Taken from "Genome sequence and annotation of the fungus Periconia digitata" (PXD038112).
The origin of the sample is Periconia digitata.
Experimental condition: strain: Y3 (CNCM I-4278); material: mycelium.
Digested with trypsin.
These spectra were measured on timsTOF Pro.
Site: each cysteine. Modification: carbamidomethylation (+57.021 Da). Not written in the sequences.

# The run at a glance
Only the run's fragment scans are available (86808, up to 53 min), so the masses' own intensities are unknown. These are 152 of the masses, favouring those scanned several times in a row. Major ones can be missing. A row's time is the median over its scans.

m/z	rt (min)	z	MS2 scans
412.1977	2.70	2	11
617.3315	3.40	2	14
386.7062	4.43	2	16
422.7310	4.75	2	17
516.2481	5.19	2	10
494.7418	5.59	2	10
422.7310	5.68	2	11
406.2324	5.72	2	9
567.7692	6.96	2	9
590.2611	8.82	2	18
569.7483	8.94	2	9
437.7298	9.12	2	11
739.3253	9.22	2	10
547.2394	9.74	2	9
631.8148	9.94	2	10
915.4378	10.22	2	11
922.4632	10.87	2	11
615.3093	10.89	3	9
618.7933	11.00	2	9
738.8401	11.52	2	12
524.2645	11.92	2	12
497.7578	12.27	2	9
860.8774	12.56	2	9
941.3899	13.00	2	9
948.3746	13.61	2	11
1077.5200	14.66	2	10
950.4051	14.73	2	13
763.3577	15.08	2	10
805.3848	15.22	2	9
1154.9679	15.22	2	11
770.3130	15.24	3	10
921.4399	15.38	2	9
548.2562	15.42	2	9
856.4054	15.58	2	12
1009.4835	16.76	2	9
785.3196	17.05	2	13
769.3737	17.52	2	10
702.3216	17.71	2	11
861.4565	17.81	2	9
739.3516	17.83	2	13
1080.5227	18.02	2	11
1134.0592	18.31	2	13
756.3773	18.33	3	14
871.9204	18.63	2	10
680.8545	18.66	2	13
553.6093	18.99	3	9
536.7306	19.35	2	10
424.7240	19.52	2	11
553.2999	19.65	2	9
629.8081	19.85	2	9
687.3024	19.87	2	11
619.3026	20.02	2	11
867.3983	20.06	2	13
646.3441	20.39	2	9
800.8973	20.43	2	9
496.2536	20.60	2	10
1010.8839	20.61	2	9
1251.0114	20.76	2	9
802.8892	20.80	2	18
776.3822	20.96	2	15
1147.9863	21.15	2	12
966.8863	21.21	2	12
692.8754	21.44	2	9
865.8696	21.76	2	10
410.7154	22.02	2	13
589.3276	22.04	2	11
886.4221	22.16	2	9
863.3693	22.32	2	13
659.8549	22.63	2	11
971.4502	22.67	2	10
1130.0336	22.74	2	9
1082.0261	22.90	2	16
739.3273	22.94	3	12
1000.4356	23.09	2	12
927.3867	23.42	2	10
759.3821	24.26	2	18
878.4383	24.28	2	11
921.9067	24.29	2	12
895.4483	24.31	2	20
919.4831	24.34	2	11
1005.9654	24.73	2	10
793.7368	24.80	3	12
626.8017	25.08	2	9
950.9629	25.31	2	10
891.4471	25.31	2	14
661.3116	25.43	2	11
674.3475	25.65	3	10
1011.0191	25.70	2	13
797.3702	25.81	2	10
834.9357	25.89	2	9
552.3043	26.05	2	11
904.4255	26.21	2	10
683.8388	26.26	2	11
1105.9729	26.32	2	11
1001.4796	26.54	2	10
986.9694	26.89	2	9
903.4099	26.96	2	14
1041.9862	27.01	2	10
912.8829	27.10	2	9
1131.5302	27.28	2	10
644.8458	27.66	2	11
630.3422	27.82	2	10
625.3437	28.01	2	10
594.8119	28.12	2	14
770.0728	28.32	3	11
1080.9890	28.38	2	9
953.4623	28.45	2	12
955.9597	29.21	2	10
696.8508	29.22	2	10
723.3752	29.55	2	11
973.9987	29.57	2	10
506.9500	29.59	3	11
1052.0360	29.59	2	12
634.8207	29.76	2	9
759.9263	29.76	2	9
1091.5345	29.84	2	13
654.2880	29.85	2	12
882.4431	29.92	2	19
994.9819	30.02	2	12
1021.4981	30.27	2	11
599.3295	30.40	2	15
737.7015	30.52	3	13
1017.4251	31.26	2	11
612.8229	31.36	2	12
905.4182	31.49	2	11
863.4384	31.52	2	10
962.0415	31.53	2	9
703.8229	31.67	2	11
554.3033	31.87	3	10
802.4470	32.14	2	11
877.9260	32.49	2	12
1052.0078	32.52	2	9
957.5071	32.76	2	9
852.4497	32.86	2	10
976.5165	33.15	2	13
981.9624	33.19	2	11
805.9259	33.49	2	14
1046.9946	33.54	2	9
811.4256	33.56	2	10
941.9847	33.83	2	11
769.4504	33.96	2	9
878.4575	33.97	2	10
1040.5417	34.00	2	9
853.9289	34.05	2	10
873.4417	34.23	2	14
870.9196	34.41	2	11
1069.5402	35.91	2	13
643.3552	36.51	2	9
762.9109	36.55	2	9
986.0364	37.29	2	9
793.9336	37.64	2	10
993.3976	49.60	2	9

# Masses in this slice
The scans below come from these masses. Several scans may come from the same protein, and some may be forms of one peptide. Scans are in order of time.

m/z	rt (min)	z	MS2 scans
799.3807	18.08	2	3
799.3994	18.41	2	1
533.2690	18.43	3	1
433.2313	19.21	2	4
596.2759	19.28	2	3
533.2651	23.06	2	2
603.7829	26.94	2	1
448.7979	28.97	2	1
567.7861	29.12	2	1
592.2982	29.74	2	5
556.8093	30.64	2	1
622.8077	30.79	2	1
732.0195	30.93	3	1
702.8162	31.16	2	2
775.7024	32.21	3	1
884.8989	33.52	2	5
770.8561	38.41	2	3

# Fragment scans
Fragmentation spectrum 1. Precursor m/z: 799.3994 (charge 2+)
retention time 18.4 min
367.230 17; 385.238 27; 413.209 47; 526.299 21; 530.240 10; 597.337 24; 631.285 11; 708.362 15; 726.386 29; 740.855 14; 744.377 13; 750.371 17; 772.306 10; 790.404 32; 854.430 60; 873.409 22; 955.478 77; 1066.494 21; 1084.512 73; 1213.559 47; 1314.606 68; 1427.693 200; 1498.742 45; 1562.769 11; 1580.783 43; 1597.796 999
Peptide call: VALTEETEQAIHEK, very high
From: Mitochondrial K+-H+ exchange-related-domain-containing protein (PDIGIT_LOCUS338, A0A9W4XG48)
Marked peaks: 367.230 = b4-H2O+, 385.238 = b4+, 413.209 = y3+, 526.299 = y4+, 597.337 = y5+, 708.362 = y6-NH3+, 740.855 = y13-H2O++, 744.377 = b7+, 790.404 = precursor-H2O++, 854.430 = y7+, 873.409 = b8+, 955.478 = y8+, 1066.494 = y9-H2O+, 1084.512 = y9+, 1213.559 = y10+, 1314.606 = y11+, 1427.693 = y12+, 1498.742 = y13+, 1597.796 = precursor+

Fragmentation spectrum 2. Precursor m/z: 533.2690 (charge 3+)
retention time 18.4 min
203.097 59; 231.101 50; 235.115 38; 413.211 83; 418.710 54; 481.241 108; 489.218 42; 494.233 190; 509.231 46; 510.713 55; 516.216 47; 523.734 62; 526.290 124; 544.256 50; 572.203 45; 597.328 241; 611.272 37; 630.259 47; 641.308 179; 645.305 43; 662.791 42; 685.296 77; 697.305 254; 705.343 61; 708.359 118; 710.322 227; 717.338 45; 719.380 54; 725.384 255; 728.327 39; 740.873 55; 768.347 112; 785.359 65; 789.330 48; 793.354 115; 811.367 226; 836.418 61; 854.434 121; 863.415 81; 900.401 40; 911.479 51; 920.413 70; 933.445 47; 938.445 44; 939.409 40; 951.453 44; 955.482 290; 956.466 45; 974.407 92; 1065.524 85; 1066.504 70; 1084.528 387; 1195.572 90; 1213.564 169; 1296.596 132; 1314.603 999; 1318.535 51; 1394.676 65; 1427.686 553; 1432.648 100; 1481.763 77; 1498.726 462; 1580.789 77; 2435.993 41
The same neutral mass as scan 1, at another charge and at about the same time. Recurring here: that scan's y5+, y7+, y8+, y9+, y10+, y11+, y12+ and y13+.
Peptide call: VALTEETEQAIHEK, very high
From: Mitochondrial K+-H+ exchange-related-domain-containing protein (PDIGIT_LOCUS338, A0A9W4XG48)
Marked peaks: 413.211 = y3+, 418.710 = y7-H2O++, 526.290 = y4+, 597.328 = y5+, 705.343 = y12-H2O++, 708.359 = y6-NH3+, 717.338 = b13-H2O++, 725.384 = y6+, 740.873 = y13-H2O++, 836.418 = y7-H2O+, 854.434 = y7+, 938.445 = y8-NH3+, 955.482 = y8+, 1066.504 = y9-H2O+, 1084.528 = y9+, 1195.572 = y10-H2O+, 1213.564 = y10+, 1296.596 = y11-H2O+, 1314.603 = y11+, 1427.686 = y12+, 1498.726 = y13+

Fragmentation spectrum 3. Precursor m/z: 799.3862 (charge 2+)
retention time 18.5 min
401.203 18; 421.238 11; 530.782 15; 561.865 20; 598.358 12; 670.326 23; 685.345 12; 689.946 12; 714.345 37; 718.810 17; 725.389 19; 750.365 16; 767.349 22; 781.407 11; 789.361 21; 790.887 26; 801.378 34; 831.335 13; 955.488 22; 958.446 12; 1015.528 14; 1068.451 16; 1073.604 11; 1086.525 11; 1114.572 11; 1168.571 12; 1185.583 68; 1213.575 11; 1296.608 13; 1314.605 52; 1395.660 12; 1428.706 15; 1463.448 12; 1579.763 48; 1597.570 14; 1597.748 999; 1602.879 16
Same precursor as scan 1 and at about the same time. The peaks in common include scan 1's y8+, y10+ and y11+.
Peptide call: VALTEETEQAIHEK, high
From: Mitochondrial K+-H+ exchange-related-domain-containing protein (PDIGIT_LOCUS338, A0A9W4XG48)
Marked peaks: 714.345 = y12++, 725.389 = y6+, 790.887 = precursor-NH3++, 955.488 = y8+, 1168.571 = b11-NH3+, 1185.583 = b11+, 1213.575 = y10+, 1296.608 = y11-H2O+, 1314.605 = y11+

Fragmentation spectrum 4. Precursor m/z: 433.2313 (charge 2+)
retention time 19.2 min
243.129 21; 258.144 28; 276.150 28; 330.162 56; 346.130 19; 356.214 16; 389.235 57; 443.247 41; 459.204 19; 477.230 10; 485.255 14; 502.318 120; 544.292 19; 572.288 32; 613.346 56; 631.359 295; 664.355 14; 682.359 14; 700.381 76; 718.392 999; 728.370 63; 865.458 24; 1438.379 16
Peptide call: FSELLEK, very high
From: Elongation factor 1-alpha (PDIGIT_LOCUS6893, A0A9W4XJF6)
Marked peaks: 243.129 = internal EL, 258.144 = y2-H2O+, 276.150 = y2+, 330.162 = internal SEL, 356.214 = internal ELL, 389.235 = y3+, 443.247 = internal SELL, 477.230 = b4+, 485.255 = internal ELLE, 502.318 = y4+, 613.346 = y5-H2O+, 631.359 = y5+, 700.381 = y6-H2O+, 718.392 = y6+, 865.458 = precursor+

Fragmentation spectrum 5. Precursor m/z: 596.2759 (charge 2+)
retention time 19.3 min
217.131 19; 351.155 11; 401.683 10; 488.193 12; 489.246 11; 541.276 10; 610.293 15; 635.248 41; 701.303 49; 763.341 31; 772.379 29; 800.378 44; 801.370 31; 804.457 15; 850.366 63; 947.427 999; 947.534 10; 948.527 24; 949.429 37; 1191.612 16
Peptide call: MIPSKPMCVE, moderate
From: Elongation factor 1-alpha (PDIGIT_LOCUS6893, A0A9W4XJF6), if the peptide is right
Marked peaks: 635.248 = y5+, 763.341 = y6+, 850.366 = y7+, 947.427 = y8+

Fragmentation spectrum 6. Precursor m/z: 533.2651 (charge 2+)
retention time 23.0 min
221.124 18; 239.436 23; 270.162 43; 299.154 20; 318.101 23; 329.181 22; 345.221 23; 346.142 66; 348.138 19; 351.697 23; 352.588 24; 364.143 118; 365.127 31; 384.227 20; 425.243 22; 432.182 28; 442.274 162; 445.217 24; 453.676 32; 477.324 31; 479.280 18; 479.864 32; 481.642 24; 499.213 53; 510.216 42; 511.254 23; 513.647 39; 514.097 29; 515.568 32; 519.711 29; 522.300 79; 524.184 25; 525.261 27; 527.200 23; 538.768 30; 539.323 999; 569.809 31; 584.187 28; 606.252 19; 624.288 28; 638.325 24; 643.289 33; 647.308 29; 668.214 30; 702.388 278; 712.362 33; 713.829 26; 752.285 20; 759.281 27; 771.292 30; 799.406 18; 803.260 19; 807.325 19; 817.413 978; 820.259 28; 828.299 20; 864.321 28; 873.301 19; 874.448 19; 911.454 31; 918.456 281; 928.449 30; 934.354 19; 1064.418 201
Peptide call: FTDYPPLGR, very high
From: Elongation factor 1-alpha (PDIGIT_LOCUS6893, A0A9W4XJF6)
Marked peaks: 221.124 = a2+, 270.162 = y5++, 345.221 = y3+, 351.697 = y6++, 364.143 = b3+, 425.243 = y4-NH3+, 442.274 = y4+, 522.300 = y5-NH3+, 539.323 = y5+, 606.252 = b5-H2O+, 702.388 = y6+, 799.406 = y7-H2O+, 817.413 = y7+, 918.456 = y8+

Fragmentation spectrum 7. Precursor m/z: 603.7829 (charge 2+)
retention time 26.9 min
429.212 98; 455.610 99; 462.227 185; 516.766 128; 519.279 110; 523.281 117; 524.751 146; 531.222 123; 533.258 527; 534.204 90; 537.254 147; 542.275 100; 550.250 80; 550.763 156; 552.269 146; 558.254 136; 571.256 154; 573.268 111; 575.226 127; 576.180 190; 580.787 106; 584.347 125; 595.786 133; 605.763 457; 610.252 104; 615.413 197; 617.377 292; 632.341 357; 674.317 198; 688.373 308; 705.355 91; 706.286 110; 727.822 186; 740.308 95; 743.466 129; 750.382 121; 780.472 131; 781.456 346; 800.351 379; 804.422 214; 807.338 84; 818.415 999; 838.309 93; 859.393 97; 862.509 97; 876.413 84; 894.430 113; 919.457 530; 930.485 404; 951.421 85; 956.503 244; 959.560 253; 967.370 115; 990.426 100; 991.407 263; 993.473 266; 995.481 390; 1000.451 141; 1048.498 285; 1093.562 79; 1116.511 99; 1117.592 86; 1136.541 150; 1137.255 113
Peptide call: ASETWVAWEK, high
From: Mitochondrial K+-H+ exchange-related-domain-containing protein (PDIGIT_LOCUS338, A0A9W4XG48)
Marked peaks: 462.227 = y3+, 524.751 = y8++, 533.258 = y4+, 632.341 = y5+, 674.317 = b6+, 818.415 = y6+, 919.457 = y7+, 1048.498 = y8+

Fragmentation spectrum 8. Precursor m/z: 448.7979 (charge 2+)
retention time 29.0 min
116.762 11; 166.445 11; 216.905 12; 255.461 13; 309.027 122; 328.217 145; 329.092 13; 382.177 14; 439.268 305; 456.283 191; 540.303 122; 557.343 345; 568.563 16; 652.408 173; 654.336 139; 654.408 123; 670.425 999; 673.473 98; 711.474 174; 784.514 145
Peptide call: LLLPTAIR, high
From: U3 small nucleolar ribonucleoprotein protein IMP4 (PDIGIT_LOCUS690, A0A9W4XPC8)
Marked peaks: 557.343 = y5+, 652.408 = y6-H2O+, 670.425 = y6+

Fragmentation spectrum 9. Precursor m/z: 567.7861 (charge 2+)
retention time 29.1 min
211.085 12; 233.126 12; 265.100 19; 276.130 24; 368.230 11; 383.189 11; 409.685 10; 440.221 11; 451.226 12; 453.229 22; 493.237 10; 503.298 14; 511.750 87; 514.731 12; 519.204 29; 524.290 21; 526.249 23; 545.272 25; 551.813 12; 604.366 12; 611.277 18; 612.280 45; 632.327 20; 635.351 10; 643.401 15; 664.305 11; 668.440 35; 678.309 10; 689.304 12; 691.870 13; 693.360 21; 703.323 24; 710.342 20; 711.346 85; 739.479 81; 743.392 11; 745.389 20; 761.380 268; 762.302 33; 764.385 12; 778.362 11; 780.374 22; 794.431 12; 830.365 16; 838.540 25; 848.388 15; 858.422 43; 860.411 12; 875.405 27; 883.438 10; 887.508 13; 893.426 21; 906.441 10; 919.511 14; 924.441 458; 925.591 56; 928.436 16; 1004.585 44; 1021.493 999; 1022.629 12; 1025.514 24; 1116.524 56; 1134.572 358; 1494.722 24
Peptide call: IPYEEWGLK, moderate
From: Mitochondrial K+-H+ exchange-related-domain-containing protein (PDIGIT_LOCUS338, A0A9W4XG48), if the peptide is right
Marked peaks: 503.298 = y4+, 519.204 = internal PYEE, 761.380 = y6+, 762.302 = internal PYEEWG, 906.441 = y7-H2O+, 924.441 = y7+, 1021.493 = y8+, 1134.572 = precursor+

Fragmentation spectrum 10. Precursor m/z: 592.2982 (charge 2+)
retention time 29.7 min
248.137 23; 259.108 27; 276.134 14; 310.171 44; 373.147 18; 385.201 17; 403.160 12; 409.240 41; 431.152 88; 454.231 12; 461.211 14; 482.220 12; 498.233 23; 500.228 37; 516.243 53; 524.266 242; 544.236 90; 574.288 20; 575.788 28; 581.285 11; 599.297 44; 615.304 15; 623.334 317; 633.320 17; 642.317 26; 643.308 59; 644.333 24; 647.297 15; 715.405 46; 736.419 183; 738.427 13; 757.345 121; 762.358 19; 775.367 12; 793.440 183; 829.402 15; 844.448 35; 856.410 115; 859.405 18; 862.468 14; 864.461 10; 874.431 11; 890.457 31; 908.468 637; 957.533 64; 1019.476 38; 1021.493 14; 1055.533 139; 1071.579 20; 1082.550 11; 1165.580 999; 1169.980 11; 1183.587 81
Peptide call: QVLMMGDVYK, low
From: Heterokaryon incompatibility domain-containing protein (PDIGIT_LOCUS14593, A0A9W4UUX4), if the peptide is right
Marked peaks: 310.171 = y2+, 409.240 = y3+, 524.266 = y4+, 581.285 = y5+, 642.317 = b6-H2O+, 757.345 = b7-H2O+, 856.410 = b8-H2O+, 1019.476 = b9-H2O+, 1055.533 = y9+

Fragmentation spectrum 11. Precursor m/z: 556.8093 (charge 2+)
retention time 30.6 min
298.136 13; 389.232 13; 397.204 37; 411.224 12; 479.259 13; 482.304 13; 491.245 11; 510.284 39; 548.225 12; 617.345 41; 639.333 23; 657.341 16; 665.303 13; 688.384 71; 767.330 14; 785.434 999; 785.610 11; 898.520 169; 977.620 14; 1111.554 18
Peptide call: DVLPAEVLEK, very high
From: Mitochondrial K+-H+ exchange-related-domain-containing protein (PDIGIT_LOCUS338, A0A9W4XG48)
Marked peaks: 298.136 = internal PAE, 389.232 = y3+, 397.204 = internal PAEV, 617.345 = y5+, 639.333 = internal PAEVLE, 688.384 = y6+, 785.434 = y7+, 898.520 = y8+

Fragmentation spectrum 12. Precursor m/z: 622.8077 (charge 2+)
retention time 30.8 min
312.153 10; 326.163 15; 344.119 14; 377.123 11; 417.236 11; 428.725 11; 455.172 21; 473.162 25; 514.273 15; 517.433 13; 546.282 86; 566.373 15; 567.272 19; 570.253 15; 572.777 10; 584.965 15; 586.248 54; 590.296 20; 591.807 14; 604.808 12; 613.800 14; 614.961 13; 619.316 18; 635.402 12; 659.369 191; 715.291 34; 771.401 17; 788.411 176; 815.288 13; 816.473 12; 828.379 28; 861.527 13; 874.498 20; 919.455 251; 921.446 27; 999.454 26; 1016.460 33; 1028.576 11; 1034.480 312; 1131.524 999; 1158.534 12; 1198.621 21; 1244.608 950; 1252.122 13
Peptide call: LPDMEIEIER, very high
From: Mitochondrial K+-H+ exchange-related-domain-containing protein (PDIGIT_LOCUS338, A0A9W4XG48)
Marked peaks: 546.282 = y4+, 586.248 = b5+, 613.800 = precursor-H2O++, 659.369 = y5+, 715.291 = internal PDMEIE, 771.401 = y6-NH3+, 788.411 = y6+, 828.379 = b7+, 919.455 = y7+, 1016.460 = y8-H2O+, 1034.480 = y8+, 1131.524 = y9+, 1244.608 = precursor+

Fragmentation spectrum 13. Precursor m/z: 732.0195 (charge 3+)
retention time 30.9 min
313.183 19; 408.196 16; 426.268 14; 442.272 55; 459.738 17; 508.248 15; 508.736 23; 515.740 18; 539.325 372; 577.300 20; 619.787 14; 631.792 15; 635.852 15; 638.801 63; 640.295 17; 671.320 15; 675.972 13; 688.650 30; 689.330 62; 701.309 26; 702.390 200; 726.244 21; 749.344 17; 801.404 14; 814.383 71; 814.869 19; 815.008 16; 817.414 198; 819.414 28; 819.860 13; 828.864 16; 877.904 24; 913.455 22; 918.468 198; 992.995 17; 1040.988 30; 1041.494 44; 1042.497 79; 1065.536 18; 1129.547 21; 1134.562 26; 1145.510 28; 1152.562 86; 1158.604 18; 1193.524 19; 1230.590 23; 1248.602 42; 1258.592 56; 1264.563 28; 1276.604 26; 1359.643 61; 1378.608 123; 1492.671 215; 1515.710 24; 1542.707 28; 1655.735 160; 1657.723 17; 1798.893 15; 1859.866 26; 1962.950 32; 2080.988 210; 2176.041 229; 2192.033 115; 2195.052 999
Relative to scan 6, this peptide measures about 1128.52 Da heavier. The peaks in common include that scan's y4+, y5+, y6+, y7+ and y8+. Moved by the same mass: that scan's b3+ to 1492.671 (b13+ here).
Peptide call: IPSKPMCVESFTDYPPLGR, very high
From: Elongation factor 1-alpha (PDIGIT_LOCUS6893, A0A9W4XJF6)
Marked peaks: 313.183 = internal PSK, 426.268 = b4+, 442.272 = y4+, 459.738 = y8++, 539.325 = y5+, 638.801 = b11++, 689.330 = b12++, 701.309 = internal PSKPMC, 702.390 = y6+, 814.383 = b7+, 817.414 = y7+, 819.860 = b14-NH3++, 913.455 = b8+, 918.468 = y8+, 1040.988 = y18++, 1041.494 = y18++ 13C, 1042.497 = b9+, 1065.536 = y9+, 1129.547 = b10+, 1134.562 = y10-H2O+, 1152.562 = y10+, 1248.602 = a11+, 1258.592 = b11-H2O+, 1264.563 = y11-NH3+, 1276.604 = b11+, 1359.643 = b12-H2O+, 1492.671 = b13+, 1655.735 = b14+, 1962.950 = b17+, 2080.988 = y18+

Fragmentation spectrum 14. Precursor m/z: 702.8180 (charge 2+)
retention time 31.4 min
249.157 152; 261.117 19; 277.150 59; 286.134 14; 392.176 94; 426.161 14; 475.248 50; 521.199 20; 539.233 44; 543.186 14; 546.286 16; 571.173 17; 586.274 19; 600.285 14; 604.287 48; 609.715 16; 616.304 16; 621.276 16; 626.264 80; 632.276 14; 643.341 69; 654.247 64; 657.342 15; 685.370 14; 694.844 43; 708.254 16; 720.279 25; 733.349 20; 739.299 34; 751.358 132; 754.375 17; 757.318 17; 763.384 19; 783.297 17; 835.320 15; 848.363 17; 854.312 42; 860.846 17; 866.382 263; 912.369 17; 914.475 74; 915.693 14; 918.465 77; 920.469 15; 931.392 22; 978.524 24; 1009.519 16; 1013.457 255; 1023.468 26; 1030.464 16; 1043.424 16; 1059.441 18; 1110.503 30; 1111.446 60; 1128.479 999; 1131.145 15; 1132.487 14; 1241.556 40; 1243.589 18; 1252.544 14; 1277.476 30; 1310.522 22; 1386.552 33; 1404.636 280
Peptide call: unidentified

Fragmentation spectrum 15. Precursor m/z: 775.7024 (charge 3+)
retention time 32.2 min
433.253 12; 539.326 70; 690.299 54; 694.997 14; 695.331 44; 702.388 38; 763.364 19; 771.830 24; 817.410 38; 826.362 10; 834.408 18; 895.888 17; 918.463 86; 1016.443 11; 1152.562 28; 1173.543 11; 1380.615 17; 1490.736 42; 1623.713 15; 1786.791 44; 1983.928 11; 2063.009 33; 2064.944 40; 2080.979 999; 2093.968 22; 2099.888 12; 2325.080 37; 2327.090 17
Against scan 13, the neutral mass is about 131.05 Da heavier. The peaks in common include that scan's y5+, y6+, y7+, y8+, y10+ and y18+. Moved by the same mass: that scan's b9+ to 1173.543 (b10+ here), b13+ to 1623.713 (b14+ here), b14+ to 1786.791 (b15+ here), b17+ to 2093.968 (b18+ here).
Peptide call: MIPSKPMCVESFTDYPPLGR, high
From: Elongation factor 1-alpha (PDIGIT_LOCUS6893, A0A9W4XJF6)
Marked peaks: 539.326 = y5+, 702.388 = y6+, 817.410 = y7+, 918.463 = y8+, 1152.562 = y10+, 1173.543 = b10+, 1623.713 = b14+, 1786.791 = b15+, 1983.928 = y17+, 2080.979 = y18+, 2093.968 = b18+

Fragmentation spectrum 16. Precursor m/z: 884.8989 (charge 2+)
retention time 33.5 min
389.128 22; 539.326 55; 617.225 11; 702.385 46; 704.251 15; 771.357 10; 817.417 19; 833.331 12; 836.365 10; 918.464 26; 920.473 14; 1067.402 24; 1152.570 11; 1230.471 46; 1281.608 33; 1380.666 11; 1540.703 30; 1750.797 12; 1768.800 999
Against scan 13, this peptide measures about 425.25 Da lighter. Recurring here: that scan's y5+, y6+, y7+, y8+ and y10+. Moved by the same mass: that scan's b7+ to 389.128 (b3+ here), b13+ to 1067.402 (b9+ here), b14+ to 1230.471 (b10+ here).
Peptide call: PMCVESFTDYPPLGR, very high
From: Elongation factor 1-alpha (PDIGIT_LOCUS6893, A0A9W4XJF6)
Marked peaks: 389.128 = b3+, 539.326 = y5+, 702.385 = y6+, 817.417 = y7+, 833.331 = b7-H2O+, 836.365 = y14++, 918.464 = y8+, 1067.402 = b9+, 1152.570 = y10+, 1230.471 = b10+, 1281.608 = y11+, 1380.666 = y12+, 1540.703 = y13+, 1768.800 = precursor+

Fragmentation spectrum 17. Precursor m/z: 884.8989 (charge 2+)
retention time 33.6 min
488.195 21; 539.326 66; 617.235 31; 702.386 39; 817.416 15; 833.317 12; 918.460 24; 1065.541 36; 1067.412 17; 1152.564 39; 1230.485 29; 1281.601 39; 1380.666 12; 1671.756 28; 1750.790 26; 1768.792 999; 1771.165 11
The same precursor as scan 16 and at about the same time. Shared peaks include that scan's b10+, y5+, y6+, y7+, y8+, y10+, y11+ and y12+.
Peptide call: PMCVESFTDYPPLGR, very high
From: Elongation factor 1-alpha (PDIGIT_LOCUS6893, A0A9W4XJF6)
Marked peaks: 488.195 = b4+, 539.326 = y5+, 617.235 = b5+, 702.386 = y6+, 817.416 = y7+, 833.317 = b7-H2O+, 918.460 = y8+, 1065.541 = y9+, 1067.412 = b9+, 1152.564 = y10+, 1230.485 = b10+, 1281.601 = y11+, 1380.666 = y12+, 1671.756 = y14+, 1768.792 = precursor+

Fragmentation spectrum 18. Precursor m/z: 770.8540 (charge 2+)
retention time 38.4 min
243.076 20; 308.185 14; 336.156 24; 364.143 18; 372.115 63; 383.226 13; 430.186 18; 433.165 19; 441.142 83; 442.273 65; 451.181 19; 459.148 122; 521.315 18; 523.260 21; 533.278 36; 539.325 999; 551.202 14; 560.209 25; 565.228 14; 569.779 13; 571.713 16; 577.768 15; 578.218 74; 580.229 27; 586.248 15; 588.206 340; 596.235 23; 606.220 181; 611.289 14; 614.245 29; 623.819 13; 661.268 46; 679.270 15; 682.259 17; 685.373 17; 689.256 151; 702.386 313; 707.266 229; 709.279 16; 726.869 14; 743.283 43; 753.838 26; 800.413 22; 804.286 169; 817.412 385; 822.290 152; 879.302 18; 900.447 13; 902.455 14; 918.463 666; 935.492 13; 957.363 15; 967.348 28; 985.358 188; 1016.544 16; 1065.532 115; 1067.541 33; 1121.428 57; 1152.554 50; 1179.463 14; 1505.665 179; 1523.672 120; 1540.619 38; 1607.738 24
Compared with scan 16, the neutral mass is about 228.09 Da lighter. Shared peaks include that scan's y5+, y6+, y7+, y8+ and y10+.
Peptide call: CVESFTDYPPLGR, very high
From: Elongation factor 1-alpha (PDIGIT_LOCUS6893, A0A9W4XJF6)
Marked peaks: 442.273 = y4+, 451.181 = internal SFTD, 539.325 = y5+, 702.386 = y6+, 817.412 = y7+, 900.447 = y8-H2O+, 918.463 = y8+, 1065.532 = y9+, 1152.554 = y10+

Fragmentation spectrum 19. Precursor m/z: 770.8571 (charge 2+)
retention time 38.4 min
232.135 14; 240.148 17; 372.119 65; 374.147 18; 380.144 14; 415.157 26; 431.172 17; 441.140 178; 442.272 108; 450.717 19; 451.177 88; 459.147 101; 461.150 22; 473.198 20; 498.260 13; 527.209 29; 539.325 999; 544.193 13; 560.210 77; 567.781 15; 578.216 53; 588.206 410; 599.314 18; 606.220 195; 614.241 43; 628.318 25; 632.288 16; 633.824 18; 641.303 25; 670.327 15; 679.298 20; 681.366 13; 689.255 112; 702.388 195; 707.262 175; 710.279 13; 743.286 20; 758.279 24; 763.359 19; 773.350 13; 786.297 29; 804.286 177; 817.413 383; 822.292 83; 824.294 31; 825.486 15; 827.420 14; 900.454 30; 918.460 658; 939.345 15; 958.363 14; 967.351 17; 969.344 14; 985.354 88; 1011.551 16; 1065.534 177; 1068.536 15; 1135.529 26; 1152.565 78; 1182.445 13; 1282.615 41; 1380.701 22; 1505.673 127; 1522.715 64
The same precursor as scan 18 and at about the same time. The peaks in common include scan 18's y4+, y5+, y6+, y7+, y8+, y9+ and y10+.
Peptide call: CVESFTDYPPLGR, very high
From: Elongation factor 1-alpha (PDIGIT_LOCUS6893, A0A9W4XJF6)
Marked peaks: 380.144 = internal TDY, 442.272 = y4+, 451.177 = internal SFTD, 473.198 = internal DYPP, 527.209 = internal FTDY, 539.325 = y5+, 567.781 = y10-H2O++, 641.303 = y11++, 702.388 = y6+, 817.413 = y7+, 900.454 = y8-H2O+, 918.460 = y8+, 1065.534 = y9+, 1135.529 = y10-NH3+, 1152.565 = y10+

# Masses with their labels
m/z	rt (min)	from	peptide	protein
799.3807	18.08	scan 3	VALTEETEQAIHEK	Mitochondrial K+-H+ exchange-related-domain-containing protein (A0A9W4XG48)
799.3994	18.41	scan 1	VALTEETEQAIHEK	Mitochondrial K+-H+ exchange-related-domain-containing protein (A0A9W4XG48)
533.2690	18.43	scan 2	VALTEETEQAIHEK	Mitochondrial K+-H+ exchange-related-domain-containing protein (A0A9W4XG48)
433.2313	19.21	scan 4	FSELLEK	Elongation factor 1-alpha (A0A9W4XJF6)
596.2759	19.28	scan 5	MIPSKPMCVE (uncertain)	Elongation factor 1-alpha (A0A9W4XJF6), if the peptide is right
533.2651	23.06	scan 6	FTDYPPLGR	Elongation factor 1-alpha (A0A9W4XJF6)
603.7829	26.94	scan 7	ASETWVAWEK	Mitochondrial K+-H+ exchange-related-domain-containing protein (A0A9W4XG48)
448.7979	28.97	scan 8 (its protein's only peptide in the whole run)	LLLPTAIR	U3 small nucleolar ribonucleoprotein protein IMP4 (A0A9W4XPC8) (rests on one peptide)
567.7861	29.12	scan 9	IPYEEWGLK (uncertain)	Mitochondrial K+-H+ exchange-related-domain-containing protein (A0A9W4XG48), if the peptide is right
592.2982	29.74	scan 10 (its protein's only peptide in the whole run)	QVLMMGDVYK (uncertain)	Heterokaryon incompatibility domain-containing protein (A0A9W4UUX4), if the peptide is right (rests on one peptide)
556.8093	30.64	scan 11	DVLPAEVLEK	Mitochondrial K+-H+ exchange-related-domain-containing protein (A0A9W4XG48)
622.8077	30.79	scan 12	LPDMEIEIER	Mitochondrial K+-H+ exchange-related-domain-containing protein (A0A9W4XG48)
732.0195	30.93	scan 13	IPSKPMCVESFTDYPPLGR	Elongation factor 1-alpha (A0A9W4XJF6)
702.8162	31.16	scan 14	not assigned	-
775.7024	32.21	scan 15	MIPSKPMCVESFTDYPPLGR	Elongation factor 1-alpha (A0A9W4XJF6)
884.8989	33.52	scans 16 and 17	PMCVESFTDYPPLGR	Elongation factor 1-alpha (A0A9W4XJF6)
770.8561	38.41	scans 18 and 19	CVESFTDYPPLGR	Elongation factor 1-alpha (A0A9W4XJF6)

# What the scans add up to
- Scans 1, 2, 3, 7, 11 and 12: 4 peptides of Mitochondrial K+-H+ exchange-related-domain-containing protein (PDIGIT_LOCUS338, A0A9W4XG48). These scans cover residues 46-55, 262-271 and 306-329 of its 342 residues. Scan 9 may belong here too.
- Scans 4, 6, 13, 15, 16, 17, 18 and 19: 6 peptides of Elongation factor 1-alpha (PDIGIT_LOCUS6893, A0A9W4XJF6). These scans cover residues 369-375 and 401-420 of its 457 residues. Scan 5 may belong here too.